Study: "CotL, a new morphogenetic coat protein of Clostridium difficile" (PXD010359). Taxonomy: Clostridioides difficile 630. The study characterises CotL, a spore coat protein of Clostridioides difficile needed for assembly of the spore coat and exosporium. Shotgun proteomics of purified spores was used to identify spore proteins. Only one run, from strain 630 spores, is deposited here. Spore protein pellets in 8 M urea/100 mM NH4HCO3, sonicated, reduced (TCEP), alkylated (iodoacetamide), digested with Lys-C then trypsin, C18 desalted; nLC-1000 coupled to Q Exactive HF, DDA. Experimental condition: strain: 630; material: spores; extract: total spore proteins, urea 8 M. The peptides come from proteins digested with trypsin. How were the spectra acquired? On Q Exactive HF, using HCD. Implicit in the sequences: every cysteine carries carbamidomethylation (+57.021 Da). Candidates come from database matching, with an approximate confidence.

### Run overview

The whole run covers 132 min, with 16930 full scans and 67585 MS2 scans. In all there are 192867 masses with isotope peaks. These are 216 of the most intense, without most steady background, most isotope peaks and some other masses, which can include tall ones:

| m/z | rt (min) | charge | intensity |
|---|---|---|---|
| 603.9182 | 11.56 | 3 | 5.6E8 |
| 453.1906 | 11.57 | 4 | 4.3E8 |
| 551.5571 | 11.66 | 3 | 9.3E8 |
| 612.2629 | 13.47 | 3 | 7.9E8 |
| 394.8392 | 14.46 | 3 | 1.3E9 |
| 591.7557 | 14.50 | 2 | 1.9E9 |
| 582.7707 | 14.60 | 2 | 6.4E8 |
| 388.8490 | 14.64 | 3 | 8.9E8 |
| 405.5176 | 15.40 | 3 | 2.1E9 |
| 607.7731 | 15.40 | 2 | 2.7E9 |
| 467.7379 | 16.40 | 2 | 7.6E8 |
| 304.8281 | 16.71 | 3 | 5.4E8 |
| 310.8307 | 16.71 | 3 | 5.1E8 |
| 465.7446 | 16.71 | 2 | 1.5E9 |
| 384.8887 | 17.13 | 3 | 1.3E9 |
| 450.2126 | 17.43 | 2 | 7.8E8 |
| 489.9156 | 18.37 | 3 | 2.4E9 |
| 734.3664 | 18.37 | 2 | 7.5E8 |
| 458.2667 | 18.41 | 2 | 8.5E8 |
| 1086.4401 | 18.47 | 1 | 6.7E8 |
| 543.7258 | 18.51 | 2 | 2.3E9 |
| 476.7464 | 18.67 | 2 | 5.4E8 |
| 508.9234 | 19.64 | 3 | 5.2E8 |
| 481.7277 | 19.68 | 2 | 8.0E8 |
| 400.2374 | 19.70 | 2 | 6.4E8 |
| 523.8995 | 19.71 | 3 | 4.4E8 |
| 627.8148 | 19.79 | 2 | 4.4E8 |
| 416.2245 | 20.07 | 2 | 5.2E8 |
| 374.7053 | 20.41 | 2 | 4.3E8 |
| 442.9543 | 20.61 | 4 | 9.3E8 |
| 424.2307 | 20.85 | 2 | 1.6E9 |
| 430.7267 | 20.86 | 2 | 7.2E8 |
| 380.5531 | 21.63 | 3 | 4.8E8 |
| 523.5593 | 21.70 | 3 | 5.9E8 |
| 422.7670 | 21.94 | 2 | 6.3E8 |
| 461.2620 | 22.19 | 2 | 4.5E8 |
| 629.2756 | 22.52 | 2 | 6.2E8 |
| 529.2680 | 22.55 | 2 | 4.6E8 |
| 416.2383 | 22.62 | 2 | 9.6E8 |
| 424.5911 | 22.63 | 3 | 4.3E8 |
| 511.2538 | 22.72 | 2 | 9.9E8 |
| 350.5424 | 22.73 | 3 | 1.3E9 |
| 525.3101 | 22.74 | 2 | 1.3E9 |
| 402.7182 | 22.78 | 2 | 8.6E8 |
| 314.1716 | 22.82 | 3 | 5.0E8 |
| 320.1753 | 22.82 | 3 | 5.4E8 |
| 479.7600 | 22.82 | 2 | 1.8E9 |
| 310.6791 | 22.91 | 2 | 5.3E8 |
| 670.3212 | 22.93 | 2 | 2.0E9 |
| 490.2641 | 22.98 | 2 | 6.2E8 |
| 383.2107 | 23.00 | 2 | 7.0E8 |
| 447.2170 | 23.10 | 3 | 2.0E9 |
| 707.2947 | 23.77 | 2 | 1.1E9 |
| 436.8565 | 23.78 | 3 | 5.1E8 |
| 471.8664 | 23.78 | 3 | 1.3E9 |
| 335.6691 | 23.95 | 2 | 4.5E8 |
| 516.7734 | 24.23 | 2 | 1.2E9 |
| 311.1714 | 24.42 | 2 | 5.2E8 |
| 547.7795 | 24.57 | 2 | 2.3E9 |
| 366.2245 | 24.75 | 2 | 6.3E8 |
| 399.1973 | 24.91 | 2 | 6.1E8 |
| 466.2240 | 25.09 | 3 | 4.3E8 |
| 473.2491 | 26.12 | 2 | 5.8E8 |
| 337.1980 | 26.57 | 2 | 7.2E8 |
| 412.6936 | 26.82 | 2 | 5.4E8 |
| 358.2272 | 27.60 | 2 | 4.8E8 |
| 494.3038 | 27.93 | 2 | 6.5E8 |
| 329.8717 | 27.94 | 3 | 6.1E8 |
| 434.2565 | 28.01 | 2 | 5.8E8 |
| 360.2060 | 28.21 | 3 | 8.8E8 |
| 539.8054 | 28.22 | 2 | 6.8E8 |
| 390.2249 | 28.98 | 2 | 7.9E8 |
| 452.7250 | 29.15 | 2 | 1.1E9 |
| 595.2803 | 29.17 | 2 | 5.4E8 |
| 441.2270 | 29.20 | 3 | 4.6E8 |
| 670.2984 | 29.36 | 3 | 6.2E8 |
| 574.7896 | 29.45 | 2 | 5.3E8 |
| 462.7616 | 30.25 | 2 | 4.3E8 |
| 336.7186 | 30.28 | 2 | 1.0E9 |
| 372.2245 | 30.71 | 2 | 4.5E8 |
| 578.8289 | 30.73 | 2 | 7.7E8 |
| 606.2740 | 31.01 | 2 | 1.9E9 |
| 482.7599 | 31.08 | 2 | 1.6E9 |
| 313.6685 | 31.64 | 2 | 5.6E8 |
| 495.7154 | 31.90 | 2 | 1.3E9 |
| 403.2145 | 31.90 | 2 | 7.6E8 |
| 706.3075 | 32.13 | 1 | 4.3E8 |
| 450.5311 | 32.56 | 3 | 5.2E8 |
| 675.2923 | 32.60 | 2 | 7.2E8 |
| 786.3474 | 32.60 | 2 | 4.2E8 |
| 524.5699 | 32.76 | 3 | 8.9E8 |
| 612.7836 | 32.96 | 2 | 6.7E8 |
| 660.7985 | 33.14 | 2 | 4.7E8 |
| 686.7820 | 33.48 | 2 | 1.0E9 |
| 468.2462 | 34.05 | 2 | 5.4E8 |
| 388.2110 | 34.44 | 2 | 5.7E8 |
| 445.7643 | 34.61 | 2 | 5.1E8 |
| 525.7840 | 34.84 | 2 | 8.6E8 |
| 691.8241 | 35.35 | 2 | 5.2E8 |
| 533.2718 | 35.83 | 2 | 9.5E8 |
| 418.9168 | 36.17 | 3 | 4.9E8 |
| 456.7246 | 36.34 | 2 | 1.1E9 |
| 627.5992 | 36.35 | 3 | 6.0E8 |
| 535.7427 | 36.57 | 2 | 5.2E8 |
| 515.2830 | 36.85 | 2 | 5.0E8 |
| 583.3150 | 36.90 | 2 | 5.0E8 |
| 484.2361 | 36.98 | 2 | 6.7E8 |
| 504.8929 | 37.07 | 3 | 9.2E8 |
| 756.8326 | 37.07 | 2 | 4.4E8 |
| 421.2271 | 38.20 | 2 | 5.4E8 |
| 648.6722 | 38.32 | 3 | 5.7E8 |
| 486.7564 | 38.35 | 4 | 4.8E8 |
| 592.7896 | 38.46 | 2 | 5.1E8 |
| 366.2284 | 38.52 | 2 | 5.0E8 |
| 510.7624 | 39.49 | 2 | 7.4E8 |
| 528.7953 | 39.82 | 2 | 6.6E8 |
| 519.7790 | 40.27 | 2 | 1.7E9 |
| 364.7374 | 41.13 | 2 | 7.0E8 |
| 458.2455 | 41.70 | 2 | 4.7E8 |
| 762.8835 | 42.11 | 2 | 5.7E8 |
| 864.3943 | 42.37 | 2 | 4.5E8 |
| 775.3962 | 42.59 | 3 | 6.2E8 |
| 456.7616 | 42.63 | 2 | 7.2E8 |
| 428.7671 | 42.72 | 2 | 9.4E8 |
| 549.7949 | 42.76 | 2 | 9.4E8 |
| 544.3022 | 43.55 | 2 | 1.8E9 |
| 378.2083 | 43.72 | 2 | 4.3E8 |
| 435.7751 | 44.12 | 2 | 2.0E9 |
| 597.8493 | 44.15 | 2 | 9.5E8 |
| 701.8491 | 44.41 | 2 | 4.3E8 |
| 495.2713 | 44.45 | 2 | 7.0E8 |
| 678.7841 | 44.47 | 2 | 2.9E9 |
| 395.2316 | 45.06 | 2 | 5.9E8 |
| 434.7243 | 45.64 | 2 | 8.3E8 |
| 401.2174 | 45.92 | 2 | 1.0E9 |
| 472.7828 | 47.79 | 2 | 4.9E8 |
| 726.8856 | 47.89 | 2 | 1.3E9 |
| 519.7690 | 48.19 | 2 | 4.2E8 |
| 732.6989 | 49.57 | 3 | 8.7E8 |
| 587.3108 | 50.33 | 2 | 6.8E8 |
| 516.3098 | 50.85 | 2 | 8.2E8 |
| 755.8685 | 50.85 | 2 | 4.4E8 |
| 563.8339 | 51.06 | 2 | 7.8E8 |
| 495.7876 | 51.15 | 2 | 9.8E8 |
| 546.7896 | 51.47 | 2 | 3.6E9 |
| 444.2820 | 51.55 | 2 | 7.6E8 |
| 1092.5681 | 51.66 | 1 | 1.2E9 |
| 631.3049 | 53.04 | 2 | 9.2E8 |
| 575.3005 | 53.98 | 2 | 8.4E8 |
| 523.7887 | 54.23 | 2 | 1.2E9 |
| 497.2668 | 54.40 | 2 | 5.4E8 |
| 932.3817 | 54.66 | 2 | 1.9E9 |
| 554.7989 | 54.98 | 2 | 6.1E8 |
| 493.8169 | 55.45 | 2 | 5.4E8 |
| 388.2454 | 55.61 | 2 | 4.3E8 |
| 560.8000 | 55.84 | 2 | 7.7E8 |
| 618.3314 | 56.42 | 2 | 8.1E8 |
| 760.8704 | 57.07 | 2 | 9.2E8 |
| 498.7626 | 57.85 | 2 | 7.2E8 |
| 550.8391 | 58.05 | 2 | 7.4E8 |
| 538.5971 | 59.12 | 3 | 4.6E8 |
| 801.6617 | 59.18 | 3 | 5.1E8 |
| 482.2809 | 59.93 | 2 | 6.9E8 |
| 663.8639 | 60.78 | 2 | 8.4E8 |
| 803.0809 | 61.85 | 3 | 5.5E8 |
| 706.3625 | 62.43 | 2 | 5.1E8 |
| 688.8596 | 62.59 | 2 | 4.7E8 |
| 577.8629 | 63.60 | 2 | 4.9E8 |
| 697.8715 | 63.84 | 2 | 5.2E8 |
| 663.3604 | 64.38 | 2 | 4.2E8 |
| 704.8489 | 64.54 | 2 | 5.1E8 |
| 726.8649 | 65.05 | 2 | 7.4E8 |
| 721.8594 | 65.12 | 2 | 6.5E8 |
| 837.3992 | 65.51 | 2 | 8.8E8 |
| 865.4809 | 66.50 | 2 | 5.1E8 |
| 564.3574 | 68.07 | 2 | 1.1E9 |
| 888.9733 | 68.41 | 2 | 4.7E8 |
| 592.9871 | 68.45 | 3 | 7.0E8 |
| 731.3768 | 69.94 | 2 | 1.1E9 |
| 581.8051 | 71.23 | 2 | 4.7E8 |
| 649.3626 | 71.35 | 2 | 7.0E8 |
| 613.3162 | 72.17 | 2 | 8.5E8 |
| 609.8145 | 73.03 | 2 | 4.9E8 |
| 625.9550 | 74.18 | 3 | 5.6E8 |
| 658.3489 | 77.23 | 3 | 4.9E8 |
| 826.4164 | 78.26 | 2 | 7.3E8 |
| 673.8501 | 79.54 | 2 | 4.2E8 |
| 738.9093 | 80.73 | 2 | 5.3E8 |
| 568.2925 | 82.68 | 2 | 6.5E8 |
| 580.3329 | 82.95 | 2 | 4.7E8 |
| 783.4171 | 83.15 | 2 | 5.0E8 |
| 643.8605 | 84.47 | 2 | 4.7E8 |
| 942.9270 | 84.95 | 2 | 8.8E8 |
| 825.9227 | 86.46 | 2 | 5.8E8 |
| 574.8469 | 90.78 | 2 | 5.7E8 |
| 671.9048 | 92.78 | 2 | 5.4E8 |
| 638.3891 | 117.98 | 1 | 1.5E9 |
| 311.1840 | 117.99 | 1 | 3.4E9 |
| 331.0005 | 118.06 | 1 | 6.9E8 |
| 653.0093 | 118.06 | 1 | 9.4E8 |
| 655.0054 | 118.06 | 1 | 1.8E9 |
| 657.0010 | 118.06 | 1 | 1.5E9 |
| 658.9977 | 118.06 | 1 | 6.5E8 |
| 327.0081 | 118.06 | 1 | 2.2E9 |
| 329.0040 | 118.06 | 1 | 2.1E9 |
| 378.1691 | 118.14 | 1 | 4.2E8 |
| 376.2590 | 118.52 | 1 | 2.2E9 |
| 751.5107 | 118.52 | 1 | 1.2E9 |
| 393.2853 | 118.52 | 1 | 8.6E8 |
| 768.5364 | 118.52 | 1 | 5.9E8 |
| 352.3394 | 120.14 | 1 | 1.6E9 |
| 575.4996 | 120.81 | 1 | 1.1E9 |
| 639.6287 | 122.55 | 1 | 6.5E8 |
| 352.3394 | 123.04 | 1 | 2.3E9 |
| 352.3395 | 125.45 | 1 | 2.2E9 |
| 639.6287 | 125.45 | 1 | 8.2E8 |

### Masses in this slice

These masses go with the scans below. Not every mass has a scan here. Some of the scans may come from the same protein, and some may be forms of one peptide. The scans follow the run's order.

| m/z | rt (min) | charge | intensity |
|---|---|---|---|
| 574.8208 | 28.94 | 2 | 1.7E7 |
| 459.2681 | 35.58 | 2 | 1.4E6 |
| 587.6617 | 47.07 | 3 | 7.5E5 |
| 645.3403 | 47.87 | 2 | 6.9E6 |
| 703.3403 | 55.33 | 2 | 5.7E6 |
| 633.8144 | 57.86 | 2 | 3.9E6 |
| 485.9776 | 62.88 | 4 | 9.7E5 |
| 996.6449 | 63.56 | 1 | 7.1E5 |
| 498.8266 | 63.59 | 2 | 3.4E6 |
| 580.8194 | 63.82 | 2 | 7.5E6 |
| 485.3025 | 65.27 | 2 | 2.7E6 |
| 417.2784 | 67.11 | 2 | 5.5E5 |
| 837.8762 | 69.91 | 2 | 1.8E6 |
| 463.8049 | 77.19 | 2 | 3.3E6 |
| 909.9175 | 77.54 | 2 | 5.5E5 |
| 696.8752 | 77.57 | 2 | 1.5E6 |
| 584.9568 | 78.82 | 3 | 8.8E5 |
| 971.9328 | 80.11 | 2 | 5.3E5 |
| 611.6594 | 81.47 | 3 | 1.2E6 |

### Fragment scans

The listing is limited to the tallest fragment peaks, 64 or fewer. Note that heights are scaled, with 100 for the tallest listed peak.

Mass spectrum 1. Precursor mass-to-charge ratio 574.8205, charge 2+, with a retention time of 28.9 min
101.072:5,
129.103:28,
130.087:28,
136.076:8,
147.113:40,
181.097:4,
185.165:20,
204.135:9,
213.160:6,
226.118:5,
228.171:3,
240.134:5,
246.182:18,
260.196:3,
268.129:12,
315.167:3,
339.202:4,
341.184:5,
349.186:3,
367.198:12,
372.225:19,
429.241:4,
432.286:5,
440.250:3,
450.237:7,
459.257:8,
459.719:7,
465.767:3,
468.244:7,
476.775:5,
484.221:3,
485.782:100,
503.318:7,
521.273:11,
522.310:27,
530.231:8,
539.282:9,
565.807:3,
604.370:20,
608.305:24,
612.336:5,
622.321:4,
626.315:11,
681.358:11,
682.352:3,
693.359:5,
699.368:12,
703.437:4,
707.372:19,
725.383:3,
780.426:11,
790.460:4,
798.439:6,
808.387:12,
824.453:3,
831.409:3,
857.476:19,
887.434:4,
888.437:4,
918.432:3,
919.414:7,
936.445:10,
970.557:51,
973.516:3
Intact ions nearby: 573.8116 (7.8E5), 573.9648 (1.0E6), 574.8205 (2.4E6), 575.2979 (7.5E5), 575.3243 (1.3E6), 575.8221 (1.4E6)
Annotated peaks: no assignments
Sequence: no peptide assigned

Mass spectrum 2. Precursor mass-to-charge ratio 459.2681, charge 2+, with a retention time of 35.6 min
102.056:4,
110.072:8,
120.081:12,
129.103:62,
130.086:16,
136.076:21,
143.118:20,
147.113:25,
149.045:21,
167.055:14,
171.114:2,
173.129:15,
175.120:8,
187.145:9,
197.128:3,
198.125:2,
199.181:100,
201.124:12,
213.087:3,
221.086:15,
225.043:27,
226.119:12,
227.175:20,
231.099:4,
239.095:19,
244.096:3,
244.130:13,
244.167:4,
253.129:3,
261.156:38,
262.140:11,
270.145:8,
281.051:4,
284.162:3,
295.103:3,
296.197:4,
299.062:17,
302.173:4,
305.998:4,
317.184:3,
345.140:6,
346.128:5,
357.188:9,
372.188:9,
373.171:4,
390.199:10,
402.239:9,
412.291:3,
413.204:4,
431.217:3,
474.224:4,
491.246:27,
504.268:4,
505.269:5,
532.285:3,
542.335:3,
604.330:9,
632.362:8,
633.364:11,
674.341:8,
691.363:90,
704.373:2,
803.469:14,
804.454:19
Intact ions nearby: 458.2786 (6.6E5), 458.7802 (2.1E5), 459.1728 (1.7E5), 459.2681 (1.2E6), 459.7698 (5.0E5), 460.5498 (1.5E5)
Annotated peaks:
147.113 → y1
261.156 → y2
390.199 → y3
491.246 → y4
604.330 → y5
691.363 → y6
804.454 → y7
227.175 → b2
129.103 → y1-H2O
130.086 → y1-NH3
244.130 → y2-NH3
372.188 → y3-H2O
373.171 → y3-NH3
474.224 → y4-NH3
674.341 → y6-NH3
296.197 → b3-H2O
199.181 → a2
173.129 → internal IS-CO
201.124 → internal IS
213.087 → internal TE-H2O
231.099 → internal TE
284.162 → internal SIT-H2O
302.173 → internal SIT
345.140 → internal TEN
431.217 → internal SITE
102.056 → imm E
Sequence: IISITENK
Probability correct: 0.99
Source protein: Transcriptional regulator, RpiR family (CD630_22350, Q185B1)

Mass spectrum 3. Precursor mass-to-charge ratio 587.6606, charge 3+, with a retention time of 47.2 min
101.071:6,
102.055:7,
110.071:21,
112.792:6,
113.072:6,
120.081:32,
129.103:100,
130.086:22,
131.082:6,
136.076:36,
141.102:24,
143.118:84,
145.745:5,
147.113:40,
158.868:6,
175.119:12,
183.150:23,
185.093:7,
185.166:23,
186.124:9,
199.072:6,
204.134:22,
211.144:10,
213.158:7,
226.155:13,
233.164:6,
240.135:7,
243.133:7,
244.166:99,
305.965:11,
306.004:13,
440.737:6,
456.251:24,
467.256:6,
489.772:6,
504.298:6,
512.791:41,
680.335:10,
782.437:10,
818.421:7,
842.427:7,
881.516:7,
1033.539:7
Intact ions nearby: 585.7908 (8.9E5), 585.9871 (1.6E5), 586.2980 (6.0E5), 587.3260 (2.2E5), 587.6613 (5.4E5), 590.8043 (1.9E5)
Annotated peaks: no assignments
Sequence: not identified

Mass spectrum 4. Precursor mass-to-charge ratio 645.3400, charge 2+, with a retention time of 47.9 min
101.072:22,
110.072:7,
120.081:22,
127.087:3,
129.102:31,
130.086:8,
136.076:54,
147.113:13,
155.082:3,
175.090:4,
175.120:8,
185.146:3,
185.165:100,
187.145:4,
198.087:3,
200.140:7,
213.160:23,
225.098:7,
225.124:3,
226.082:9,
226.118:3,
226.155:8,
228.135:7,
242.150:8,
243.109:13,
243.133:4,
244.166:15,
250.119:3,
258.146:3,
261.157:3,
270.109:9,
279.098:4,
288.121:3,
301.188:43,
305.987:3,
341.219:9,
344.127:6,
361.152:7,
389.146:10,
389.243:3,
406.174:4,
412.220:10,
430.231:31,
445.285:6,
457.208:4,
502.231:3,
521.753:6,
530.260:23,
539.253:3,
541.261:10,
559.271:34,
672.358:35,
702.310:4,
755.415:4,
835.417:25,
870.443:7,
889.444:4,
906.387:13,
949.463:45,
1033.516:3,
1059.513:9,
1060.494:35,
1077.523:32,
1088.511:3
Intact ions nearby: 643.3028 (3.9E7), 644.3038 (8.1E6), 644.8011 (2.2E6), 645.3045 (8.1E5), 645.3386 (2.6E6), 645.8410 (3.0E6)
Annotated peaks:
147.113 → y1
244.166 → y2
301.188 → y3
430.231 → y4
559.271 → y5
672.358 → y6
835.417 → y7
949.463 → y8
1077.523 → y9
213.160 → b2
341.219 → b3
129.102 → y1-H2O
130.086 → y1-NH3
226.155 → y2-H2O
412.220 → y4-H2O
541.261 → y5-H2O
1059.513 → y9-H2O
1060.494 → y9-NH3
530.260 → y9-H2O^2
185.165 → a2
127.087 → internal GP-CO
155.082 → internal GP
225.124 → internal LE-H2O
242.150 → internal IQ
243.109 → internal QN
243.133 → internal LE
406.174 → internal QNY
101.072 → imm Q
136.076 → imm Y
Sequence: VIQNYLEEGPK
Probability correct: 0.99
Source protein: GTPase Era (era, Q182C3)

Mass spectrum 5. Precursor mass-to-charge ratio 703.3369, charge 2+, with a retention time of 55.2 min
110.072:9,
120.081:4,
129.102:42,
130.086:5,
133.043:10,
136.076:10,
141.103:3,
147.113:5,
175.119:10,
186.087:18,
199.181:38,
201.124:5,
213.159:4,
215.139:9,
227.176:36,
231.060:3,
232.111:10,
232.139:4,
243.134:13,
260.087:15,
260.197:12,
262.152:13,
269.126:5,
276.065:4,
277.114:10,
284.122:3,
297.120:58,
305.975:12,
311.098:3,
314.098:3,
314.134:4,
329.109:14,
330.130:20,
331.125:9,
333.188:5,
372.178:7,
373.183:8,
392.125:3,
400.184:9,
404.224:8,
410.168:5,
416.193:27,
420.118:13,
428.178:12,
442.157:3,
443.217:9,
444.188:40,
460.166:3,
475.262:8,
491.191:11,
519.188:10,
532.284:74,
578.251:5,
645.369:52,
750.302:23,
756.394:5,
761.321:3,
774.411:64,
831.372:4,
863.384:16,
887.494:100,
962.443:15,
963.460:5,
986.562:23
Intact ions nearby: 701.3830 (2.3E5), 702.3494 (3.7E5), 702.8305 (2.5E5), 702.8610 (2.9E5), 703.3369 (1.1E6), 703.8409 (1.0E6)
Annotated peaks:
175.119 → y1
232.139 → y2
333.188 → y3
404.224 → y4
475.262 → y5
532.284 → y6
645.369 → y7
774.411 → y8
887.494 → y9
986.562 → y10
260.087 → b3
420.118 → b4
519.188 → b5
756.394 → y8-H2O
392.125 → a4
491.191 → a5
133.043 → imm C(cam)
Sequence: SGDCVLEIGAATGR
Probability correct: 0.90
Source protein: Methyltransferase (CD630_19630, Q187S5)

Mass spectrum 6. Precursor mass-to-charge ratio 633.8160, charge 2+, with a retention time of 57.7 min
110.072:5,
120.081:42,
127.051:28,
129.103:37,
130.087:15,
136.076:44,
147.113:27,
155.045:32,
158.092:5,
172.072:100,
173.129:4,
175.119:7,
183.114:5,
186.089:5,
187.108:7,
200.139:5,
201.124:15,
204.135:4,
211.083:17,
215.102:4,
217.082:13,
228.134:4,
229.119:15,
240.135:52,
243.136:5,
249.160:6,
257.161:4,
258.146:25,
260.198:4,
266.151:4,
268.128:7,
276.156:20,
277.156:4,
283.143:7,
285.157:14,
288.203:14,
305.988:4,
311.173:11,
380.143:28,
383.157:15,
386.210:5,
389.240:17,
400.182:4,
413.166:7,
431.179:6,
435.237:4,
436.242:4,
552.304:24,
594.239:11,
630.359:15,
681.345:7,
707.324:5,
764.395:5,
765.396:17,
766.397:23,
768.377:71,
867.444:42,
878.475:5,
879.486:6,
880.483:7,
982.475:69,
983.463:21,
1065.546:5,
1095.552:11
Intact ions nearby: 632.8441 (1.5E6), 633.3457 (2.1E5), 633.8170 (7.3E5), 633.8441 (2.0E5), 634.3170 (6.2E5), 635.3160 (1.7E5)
Annotated peaks:
147.113 → y1
276.156 → y2
389.240 → y3
552.304 → y4
681.345 → y5
768.377 → y6
867.444 → y7
982.475 → y8
1095.552 → y9
172.072 → b2
285.157 → b3
400.182 → b4
129.103 → y1-H2O
130.087 → y1-NH3
258.146 → y2-H2O
155.045 → b2-NH3
268.128 → b3-NH3
383.157 → b4-NH3
257.161 → a3
187.108 → internal VS
200.139 → internal NI-CO
201.124 → internal ID-CO
215.102 → internal DV
217.082 → internal SE
228.134 → internal NI
229.119 → internal ID
243.136 → internal IE
249.160 → internal YI-CO
277.156 → internal YI
380.143 → internal SEY
431.179 → internal DVSE
136.076 → imm Y
Sequence: GNIDVSEYIEK
Probability correct: 0.99
Source protein: Methyltransferase (CD630_19630, Q187S5)

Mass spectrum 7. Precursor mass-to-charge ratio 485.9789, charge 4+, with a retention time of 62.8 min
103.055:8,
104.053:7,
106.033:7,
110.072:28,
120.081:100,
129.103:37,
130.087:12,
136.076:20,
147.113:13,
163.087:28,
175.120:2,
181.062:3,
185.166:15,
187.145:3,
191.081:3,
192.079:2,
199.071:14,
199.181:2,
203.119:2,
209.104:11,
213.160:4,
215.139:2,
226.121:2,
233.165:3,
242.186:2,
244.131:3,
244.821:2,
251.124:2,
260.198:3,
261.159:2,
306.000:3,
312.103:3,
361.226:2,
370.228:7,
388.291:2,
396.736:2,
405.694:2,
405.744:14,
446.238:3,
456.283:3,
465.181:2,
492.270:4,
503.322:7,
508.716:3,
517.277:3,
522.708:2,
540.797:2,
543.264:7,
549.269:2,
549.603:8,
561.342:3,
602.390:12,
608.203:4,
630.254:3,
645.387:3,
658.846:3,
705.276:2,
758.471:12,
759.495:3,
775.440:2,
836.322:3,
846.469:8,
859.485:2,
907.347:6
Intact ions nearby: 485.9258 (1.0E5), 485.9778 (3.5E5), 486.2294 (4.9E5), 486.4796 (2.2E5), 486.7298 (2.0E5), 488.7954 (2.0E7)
Annotated peaks: no assignments
Sequence: no confident match

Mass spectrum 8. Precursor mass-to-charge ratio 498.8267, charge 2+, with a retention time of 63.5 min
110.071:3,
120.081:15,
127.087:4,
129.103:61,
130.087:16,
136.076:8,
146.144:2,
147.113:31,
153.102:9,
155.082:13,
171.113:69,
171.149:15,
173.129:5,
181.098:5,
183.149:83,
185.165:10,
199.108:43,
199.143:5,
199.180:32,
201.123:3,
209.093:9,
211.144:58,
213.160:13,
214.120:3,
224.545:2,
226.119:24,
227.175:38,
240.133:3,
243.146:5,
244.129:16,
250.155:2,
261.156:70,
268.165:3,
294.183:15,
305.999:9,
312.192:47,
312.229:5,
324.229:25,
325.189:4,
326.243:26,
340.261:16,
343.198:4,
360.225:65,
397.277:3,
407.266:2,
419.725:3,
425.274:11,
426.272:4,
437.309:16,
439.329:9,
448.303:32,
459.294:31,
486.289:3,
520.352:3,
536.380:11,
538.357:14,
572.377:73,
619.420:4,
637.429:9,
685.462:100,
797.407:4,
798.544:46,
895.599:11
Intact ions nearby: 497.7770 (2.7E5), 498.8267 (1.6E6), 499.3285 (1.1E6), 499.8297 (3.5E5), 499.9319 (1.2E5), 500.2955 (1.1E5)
Annotated peaks:
147.113 → y1
261.156 → y2
360.225 → y3
459.294 → y4
572.377 → y5
685.462 → y6
798.544 → y7
895.599 → y8
448.303 → y8^2
199.108 → b2
312.192 → b3
425.274 → b4
538.357 → b5
637.429 → b6
129.103 → y1-H2O
130.087 → y1-NH3
243.146 → y2-H2O
244.129 → y2-NH3
343.198 → y3-NH3
181.098 → b2-H2O
294.183 → b3-H2O
407.266 → b4-H2O
520.352 → b5-H2O
619.420 → b6-H2O
171.113 → a2
171.149 → internal VV-CO
183.149 → internal PI-CO
185.165 → internal LV-CO
199.143 → internal VV
199.180 → internal II-CO
211.144 → internal PI
213.160 → internal LV
214.120 → internal VN
227.175 → internal II
312.229 → internal LVV
324.229 → internal PII
326.243 → internal ILV
340.261 → internal IIL
426.272 → internal LVVN
437.309 → internal PIIL
439.329 → internal IILV
536.380 → internal PIILV
Sequence: TPIILVVNK
Probability correct: 0.99
Source protein: GTPase Era (era, Q182C3)

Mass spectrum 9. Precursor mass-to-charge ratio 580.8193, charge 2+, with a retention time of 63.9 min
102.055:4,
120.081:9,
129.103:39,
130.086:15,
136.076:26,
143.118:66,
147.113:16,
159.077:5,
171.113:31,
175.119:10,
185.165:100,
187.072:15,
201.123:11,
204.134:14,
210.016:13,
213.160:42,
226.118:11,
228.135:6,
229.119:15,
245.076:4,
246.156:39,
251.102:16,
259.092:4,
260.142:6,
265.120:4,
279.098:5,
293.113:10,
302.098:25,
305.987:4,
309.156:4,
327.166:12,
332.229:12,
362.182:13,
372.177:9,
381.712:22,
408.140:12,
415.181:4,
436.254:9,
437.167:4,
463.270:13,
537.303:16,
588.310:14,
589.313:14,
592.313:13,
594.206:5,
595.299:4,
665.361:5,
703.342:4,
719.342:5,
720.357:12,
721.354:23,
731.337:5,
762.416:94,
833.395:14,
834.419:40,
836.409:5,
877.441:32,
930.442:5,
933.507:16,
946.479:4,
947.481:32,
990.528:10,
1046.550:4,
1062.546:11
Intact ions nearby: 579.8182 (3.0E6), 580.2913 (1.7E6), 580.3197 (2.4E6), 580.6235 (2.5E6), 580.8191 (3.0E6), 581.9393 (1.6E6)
Annotated peaks:
147.113 → y1
436.254 → y4
537.303 → y5
665.361 → y6
762.416 → y7
381.712 → y7^2
877.441 → y8
990.528 → y9
171.113 → b2
129.103 → y1-H2O
130.086 → y1-NH3
201.123 → y2-NH3
143.118 → a2
309.156 → internal PQT-H2O
327.166 → internal PQT
120.081 → imm F
Sequence: GLIDPQTFAAK
Probability correct: 0.99
Source protein: Methyltransferase (CD630_19630, Q187S5)
Likely interfering peptide: VLGEDYEVLEEMKGK, charge 3, m/z 580.29; its peaks: y2 204.134, b2 213.160, y3 332.229, y4 463.270, y5 592.313, y6 721.354, y8 933.507, y9 1062.546

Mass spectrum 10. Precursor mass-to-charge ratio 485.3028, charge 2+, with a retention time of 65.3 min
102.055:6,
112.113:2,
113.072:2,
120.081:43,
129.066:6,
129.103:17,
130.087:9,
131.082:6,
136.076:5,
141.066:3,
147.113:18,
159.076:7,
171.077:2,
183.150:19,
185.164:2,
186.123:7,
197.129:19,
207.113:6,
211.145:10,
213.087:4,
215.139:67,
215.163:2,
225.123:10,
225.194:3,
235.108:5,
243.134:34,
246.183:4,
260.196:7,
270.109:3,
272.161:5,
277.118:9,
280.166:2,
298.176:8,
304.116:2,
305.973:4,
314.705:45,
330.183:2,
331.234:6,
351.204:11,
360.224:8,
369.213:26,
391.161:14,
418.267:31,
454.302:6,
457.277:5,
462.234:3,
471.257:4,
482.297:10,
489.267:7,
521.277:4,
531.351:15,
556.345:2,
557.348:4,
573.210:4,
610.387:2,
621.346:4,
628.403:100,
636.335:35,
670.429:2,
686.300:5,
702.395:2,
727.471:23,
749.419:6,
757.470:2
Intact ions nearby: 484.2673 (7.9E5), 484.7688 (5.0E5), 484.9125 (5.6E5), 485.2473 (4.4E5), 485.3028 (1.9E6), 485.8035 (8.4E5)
Annotated peaks:
147.113 → y1
260.196 → y2
331.234 → y3
418.267 → y4
531.351 → y5
628.403 → y6
314.705 → y6^2
727.471 → y7
243.134 → b2
129.103 → y1-H2O
130.087 → y1-NH3
610.387 → y6-H2O
225.123 → b2-H2O
102.055 → a1
215.139 → a2
131.082 → internal SA-CO
141.066 → internal SA-H2O
159.076 → internal SA
183.150 → internal PI-CO
197.129 → internal VP
211.145 → internal PI
272.161 → internal ISA
280.166 → internal PIS-H2O
298.176 → internal PIS
369.213 → internal PISA
482.297 → internal PISAL
Sequence: EIVPISALK
Probability correct: 0.99
Source protein: GTPase Era (era, Q182C3)

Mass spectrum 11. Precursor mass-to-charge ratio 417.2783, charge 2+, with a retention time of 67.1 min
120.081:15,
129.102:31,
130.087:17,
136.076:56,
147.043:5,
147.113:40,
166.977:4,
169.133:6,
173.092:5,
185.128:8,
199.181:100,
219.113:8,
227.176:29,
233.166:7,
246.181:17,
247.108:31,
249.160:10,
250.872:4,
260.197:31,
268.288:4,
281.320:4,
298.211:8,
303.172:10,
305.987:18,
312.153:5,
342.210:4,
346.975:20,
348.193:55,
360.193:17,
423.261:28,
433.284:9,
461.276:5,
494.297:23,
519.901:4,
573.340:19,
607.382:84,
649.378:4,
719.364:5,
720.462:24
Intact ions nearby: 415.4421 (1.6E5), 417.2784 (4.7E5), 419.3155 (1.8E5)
Annotated peaks:
147.113 → y1
260.197 → y2
423.261 → y3
494.297 → y4
607.382 → y5
720.462 → y6
227.176 → b2
129.102 → y1-H2O
130.087 → y1-NH3
199.181 → a2
185.128 → internal IA
298.211 → internal LIA
348.193 → internal IAY
461.276 → internal LIAY
136.076 → imm Y
Sequence: LLIAYIK
Probability correct: 0.98
Source protein: Transcriptional regulator, RpiR family (CD630_22350, Q185B1)

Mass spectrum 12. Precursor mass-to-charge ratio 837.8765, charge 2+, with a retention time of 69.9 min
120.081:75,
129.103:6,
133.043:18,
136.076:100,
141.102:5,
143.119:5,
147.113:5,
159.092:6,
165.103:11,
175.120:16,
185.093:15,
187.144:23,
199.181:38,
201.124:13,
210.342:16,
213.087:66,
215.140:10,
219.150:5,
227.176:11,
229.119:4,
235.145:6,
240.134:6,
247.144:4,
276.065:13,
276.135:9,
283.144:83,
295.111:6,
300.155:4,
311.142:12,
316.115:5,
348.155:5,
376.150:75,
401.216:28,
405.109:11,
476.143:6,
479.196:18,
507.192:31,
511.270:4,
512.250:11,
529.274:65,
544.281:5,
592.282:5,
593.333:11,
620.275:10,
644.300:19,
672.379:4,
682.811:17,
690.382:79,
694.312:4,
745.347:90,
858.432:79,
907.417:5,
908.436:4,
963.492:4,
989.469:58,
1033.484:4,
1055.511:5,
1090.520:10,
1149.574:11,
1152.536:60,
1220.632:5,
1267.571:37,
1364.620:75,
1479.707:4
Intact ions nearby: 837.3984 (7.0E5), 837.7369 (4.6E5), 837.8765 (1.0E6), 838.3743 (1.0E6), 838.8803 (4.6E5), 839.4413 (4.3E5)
Annotated peaks:
175.120 → y1
401.216 → y3
529.274 → y4
644.300 → y5
745.347 → y6
858.432 → y7
989.469 → y8
1152.536 → y9
1267.571 → y10
1364.620 → y11
682.811 → y11^2
311.142 → b2
511.270 → y4-H2O
512.250 → y4-NH3
283.144 → a2
185.093 → internal PD-CO
187.144 → internal IT-CO
213.087 → internal PD
215.140 → internal IT
295.111 → internal YM
376.150 → internal PDY
507.192 → internal PDYM
620.275 → internal PDYMI
120.081 → imm F
136.076 → imm Y
Sequence: YFPDYMITDQPER
Probability correct: 0.99
Source protein: GTPase Era (era, Q182C3)

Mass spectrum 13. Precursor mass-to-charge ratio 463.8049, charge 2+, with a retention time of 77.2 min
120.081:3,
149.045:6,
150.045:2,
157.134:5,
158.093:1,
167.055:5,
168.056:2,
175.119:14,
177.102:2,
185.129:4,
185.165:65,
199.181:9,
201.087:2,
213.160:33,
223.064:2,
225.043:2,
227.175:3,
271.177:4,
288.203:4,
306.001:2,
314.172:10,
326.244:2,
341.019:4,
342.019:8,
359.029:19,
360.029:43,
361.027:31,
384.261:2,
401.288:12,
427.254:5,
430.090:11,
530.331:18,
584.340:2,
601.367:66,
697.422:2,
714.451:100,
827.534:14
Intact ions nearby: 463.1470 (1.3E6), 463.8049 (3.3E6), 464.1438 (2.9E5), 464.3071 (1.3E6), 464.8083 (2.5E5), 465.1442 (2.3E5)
Annotated peaks:
175.119 → y1
288.203 → y2
401.288 → y3
530.331 → y4
601.367 → y5
714.451 → y6
827.534 → y7
213.160 → b2
326.244 → b3
158.093 → y1-NH3
271.177 → y2-NH3
384.261 → y3-NH3
584.340 → y5-NH3
697.422 → y6-NH3
185.165 → a2
157.134 → internal IA-CO
185.129 → internal IA
199.181 → internal LI-CO
201.087 → internal AE
227.175 → internal LI
314.172 → internal IAE
427.254 → internal LIAE
Sequence: VLIAELIR
Probability correct: 0.99
Source protein: GTPase Era (era, Q182C3)

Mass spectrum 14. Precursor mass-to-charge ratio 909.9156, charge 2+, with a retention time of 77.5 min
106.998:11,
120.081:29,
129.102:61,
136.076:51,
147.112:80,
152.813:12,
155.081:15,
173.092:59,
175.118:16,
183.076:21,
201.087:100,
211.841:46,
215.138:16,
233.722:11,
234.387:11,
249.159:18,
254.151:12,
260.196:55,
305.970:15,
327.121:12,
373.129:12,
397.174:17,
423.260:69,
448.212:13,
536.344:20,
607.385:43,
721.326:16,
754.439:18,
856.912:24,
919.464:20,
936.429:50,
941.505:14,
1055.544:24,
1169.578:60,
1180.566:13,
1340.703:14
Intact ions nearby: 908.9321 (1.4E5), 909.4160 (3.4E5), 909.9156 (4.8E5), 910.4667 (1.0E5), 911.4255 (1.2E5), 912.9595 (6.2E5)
Annotated peaks:
147.112 → y1
260.196 → y2
423.260 → y3
536.344 → y4
607.385 → y5
754.439 → y6
1055.544 → y9
1169.578 → y10
201.087 → b2
129.102 → y1-H2O
183.076 → b2-H2O
397.174 → b4-H2O
173.092 → a2
120.081 → imm F
136.076 → imm Y
Sequence: EAVDSM[+15.9949]NDDAFALYLK via the M+1 peak
Probability correct: 0.90

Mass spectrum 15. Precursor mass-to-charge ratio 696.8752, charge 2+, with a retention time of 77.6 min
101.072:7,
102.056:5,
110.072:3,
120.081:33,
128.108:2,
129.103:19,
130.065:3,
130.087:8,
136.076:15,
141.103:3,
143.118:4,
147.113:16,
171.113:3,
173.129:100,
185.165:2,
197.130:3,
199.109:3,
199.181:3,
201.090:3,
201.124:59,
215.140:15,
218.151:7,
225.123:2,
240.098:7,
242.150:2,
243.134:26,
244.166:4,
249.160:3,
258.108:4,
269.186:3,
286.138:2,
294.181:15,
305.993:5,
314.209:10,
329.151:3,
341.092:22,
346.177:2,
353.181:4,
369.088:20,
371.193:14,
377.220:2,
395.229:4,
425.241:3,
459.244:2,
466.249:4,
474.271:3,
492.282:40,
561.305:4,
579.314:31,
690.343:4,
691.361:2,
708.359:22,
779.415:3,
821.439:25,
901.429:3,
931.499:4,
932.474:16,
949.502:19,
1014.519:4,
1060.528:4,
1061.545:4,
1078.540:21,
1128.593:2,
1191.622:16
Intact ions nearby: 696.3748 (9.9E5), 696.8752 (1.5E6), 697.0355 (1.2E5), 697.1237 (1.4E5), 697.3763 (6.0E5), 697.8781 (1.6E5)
Annotated peaks:
147.113 → y1
294.181 → y2
395.229 → y3
492.282 → y4
579.314 → y5
708.359 → y6
821.439 → y7
949.502 → y8
1078.540 → y9
1191.622 → y10
201.124 → b2
314.209 → b3
129.103 → y1-H2O
130.087 → y1-NH3
377.220 → y3-H2O
474.271 → y4-H2O
561.305 → y5-H2O
690.343 → y6-H2O
931.499 → y8-H2O
932.474 → y8-NH3
466.249 → y8-H2O^2
1060.528 → y9-H2O
425.241 → b4-H2O
173.129 → a2
171.113 → internal PT-CO
199.109 → internal PT
215.140 → internal LE-CO
225.123 → internal LE-H2O
240.098 → internal EQ-H2O
242.150 → internal QL
243.134 → internal LE
258.108 → internal EQ
286.138 → internal SPT
346.177 → internal PTF
353.181 → internal LEQ-H2O
371.193 → internal LEQ
101.072 → imm Q
102.056 → imm E
120.081 → imm F
Sequence: SILEQLESPTFK via the M+1 peak
Probability correct: 0.99
Source protein: Transcriptional regulator, RpiR family (CD630_22350, Q185B1)

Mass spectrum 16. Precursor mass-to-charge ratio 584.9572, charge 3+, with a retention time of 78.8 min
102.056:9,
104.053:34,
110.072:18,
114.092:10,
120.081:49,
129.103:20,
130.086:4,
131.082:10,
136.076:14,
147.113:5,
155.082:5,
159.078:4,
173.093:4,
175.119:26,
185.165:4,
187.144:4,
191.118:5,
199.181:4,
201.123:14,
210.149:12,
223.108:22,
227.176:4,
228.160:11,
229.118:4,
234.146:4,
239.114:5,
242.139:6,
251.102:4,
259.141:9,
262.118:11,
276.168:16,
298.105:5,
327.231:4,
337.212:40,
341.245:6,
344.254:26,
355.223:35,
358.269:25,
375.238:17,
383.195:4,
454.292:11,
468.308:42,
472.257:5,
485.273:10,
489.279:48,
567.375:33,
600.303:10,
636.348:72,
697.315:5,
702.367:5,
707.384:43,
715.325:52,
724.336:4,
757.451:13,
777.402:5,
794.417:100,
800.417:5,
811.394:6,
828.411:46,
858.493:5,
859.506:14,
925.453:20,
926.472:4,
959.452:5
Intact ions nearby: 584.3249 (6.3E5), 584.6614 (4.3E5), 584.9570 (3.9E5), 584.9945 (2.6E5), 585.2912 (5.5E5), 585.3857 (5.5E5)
Annotated peaks:
175.119 → y1
276.168 → y2
375.238 → y3
489.279 → y4
636.348 → y5
707.384 → y6
794.417 → y7
925.453 → y8
485.273 → b4
600.303 → b5
715.325 → b6
828.411 → b7
959.452 → b8
259.141 → y2-NH3
472.257 → y4-NH3
697.315 → b6-H2O
800.417 → a7
131.082 → internal SA-CO
159.078 → internal SA
201.123 → internal VT
229.118 → internal ID
262.118 → internal FN
102.056 → imm E
104.053 → imm M
120.081 → imm F
Sequence: KENIDDLMSAFNVTR
Probability correct: 0.99
Source protein: Methyltransferase (CD630_19630, Q187S5)

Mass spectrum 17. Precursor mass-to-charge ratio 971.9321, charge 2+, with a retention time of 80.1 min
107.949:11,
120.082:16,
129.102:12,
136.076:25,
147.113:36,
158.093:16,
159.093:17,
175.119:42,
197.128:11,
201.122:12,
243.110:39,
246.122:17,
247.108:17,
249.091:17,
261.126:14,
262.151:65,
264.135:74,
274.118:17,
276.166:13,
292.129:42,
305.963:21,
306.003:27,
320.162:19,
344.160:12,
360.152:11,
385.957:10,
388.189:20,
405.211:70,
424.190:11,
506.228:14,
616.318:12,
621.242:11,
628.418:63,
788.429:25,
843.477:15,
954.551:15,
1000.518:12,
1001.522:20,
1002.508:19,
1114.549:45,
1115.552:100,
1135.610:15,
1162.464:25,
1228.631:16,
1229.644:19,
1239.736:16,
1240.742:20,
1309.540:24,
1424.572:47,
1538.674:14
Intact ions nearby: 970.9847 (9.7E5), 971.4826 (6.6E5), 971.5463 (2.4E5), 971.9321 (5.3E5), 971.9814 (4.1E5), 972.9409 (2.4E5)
Annotated peaks:
175.119 → y1
262.151 → y2
506.228 → y4
621.242 → y5
1162.464 → y9
1309.540 → y10
1424.572 → y11
292.129 → b2
405.211 → b3
158.093 → y1-NH3
360.152 → y3-NH3
274.118 → b2-H2O
388.189 → b3-NH3
264.135 → a2
120.082 → imm F
136.076 → imm Y
Sequence: QYLIDFYNTYDEDSR via the M+1 peak
Probability correct: 0.99
Source protein: Methyltransferase (CD630_19630, Q187S5)

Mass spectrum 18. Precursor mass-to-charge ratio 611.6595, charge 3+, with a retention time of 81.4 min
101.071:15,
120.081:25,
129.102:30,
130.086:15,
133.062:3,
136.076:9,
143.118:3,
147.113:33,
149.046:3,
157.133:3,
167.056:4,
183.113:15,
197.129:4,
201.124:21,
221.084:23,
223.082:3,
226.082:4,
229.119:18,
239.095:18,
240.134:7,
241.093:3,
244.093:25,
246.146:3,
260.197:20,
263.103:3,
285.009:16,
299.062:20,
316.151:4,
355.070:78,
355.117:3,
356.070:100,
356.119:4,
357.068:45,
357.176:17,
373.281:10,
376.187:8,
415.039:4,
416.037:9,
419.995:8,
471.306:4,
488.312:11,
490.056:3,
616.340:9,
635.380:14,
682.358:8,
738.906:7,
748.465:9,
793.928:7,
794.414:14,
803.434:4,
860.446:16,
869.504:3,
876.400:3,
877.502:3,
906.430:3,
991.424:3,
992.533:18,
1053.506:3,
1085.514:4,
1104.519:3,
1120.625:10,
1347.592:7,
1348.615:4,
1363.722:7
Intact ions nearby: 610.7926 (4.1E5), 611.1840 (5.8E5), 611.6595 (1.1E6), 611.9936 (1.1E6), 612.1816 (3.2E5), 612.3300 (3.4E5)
Annotated peaks:
147.113 → y1
260.197 → y2
373.281 → y3
488.312 → y4
635.380 → y5
748.465 → y6
877.502 → y7
992.533 → y8
1120.625 → y9
1363.722 → y11
682.358 → y11^2
738.906 → y12^2
860.446 → y14^2
229.119 → b2
357.176 → b3
1085.514 → b9
129.102 → y1-H2O
130.086 → y1-NH3
616.340 → y10-NH3^2
793.928 → y13-H2O^2
794.414 → y13-NH3^2
201.124 → a2
376.187 → internal LFD
101.071 → imm Q
120.081 → imm F
Sequence: IDQLDQKDELFDIIK
Probability correct: 0.99
Source protein: GTPase Era (era, Q182C3)

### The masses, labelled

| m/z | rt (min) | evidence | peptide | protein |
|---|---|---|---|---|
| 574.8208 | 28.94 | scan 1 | unlabelled | - |
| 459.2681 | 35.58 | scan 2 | IISITENK | Transcriptional regulator, RpiR family (Q185B1) |
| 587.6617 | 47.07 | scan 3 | unlabelled | - |
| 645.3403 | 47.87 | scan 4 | VIQNYLEEGPK | era |
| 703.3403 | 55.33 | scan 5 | SGDCVLEIGAATGR | Methyltransferase (Q187S5) |
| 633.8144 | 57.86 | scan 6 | GNIDVSEYIEK | Methyltransferase (Q187S5) |
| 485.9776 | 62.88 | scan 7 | unlabelled | - |
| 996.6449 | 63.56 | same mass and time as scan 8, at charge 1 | TPIILVVNK | era |
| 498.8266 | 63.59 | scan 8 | TPIILVVNK | era |
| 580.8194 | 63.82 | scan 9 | GLIDPQTFAAK | Methyltransferase (Q187S5) |
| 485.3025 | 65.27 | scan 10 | EIVPISALK | era |
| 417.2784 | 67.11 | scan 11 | LLIAYIK | Transcriptional regulator, RpiR family (Q185B1) |
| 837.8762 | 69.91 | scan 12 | YFPDYMITDQPER | era |
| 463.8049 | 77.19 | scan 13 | VLIAELIR | era |
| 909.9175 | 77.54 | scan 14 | EAVDSM[+15.9949]NDDAFALYLK via the M+1 peak | - |
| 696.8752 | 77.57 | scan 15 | SILEQLESPTFK via the M+1 peak | Transcriptional regulator, RpiR family (Q185B1) |
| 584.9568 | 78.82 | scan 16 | KENIDDLMSAFNVTR | Methyltransferase (Q187S5) |
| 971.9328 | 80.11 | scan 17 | QYLIDFYNTYDEDSR via the M+1 peak | Methyltransferase (Q187S5) |
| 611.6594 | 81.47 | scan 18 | IDQLDQKDELFDIIK | era |

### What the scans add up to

- Scans 2, 11 and 15: 3 peptides of Transcriptional regulator, RpiR family (CD630_22350, Q185B1). These scans cover residues 2-13, 20-26 and 207-214 of its 282 residues.
- Scans 4, 8, 10, 12, 13 and 18: 6 peptides of GTPase Era (era, Q182C3). These scans cover residues 113-136, 146-154 and 164-195 of its 297 residues.
- Scans 5, 6, 9, 16 and 17: 5 peptides of Methyltransferase (CD630_19630, Q187S5). These scans cover residues 5-19, 42-55, 162-183 and 195-209 of its 263 residues.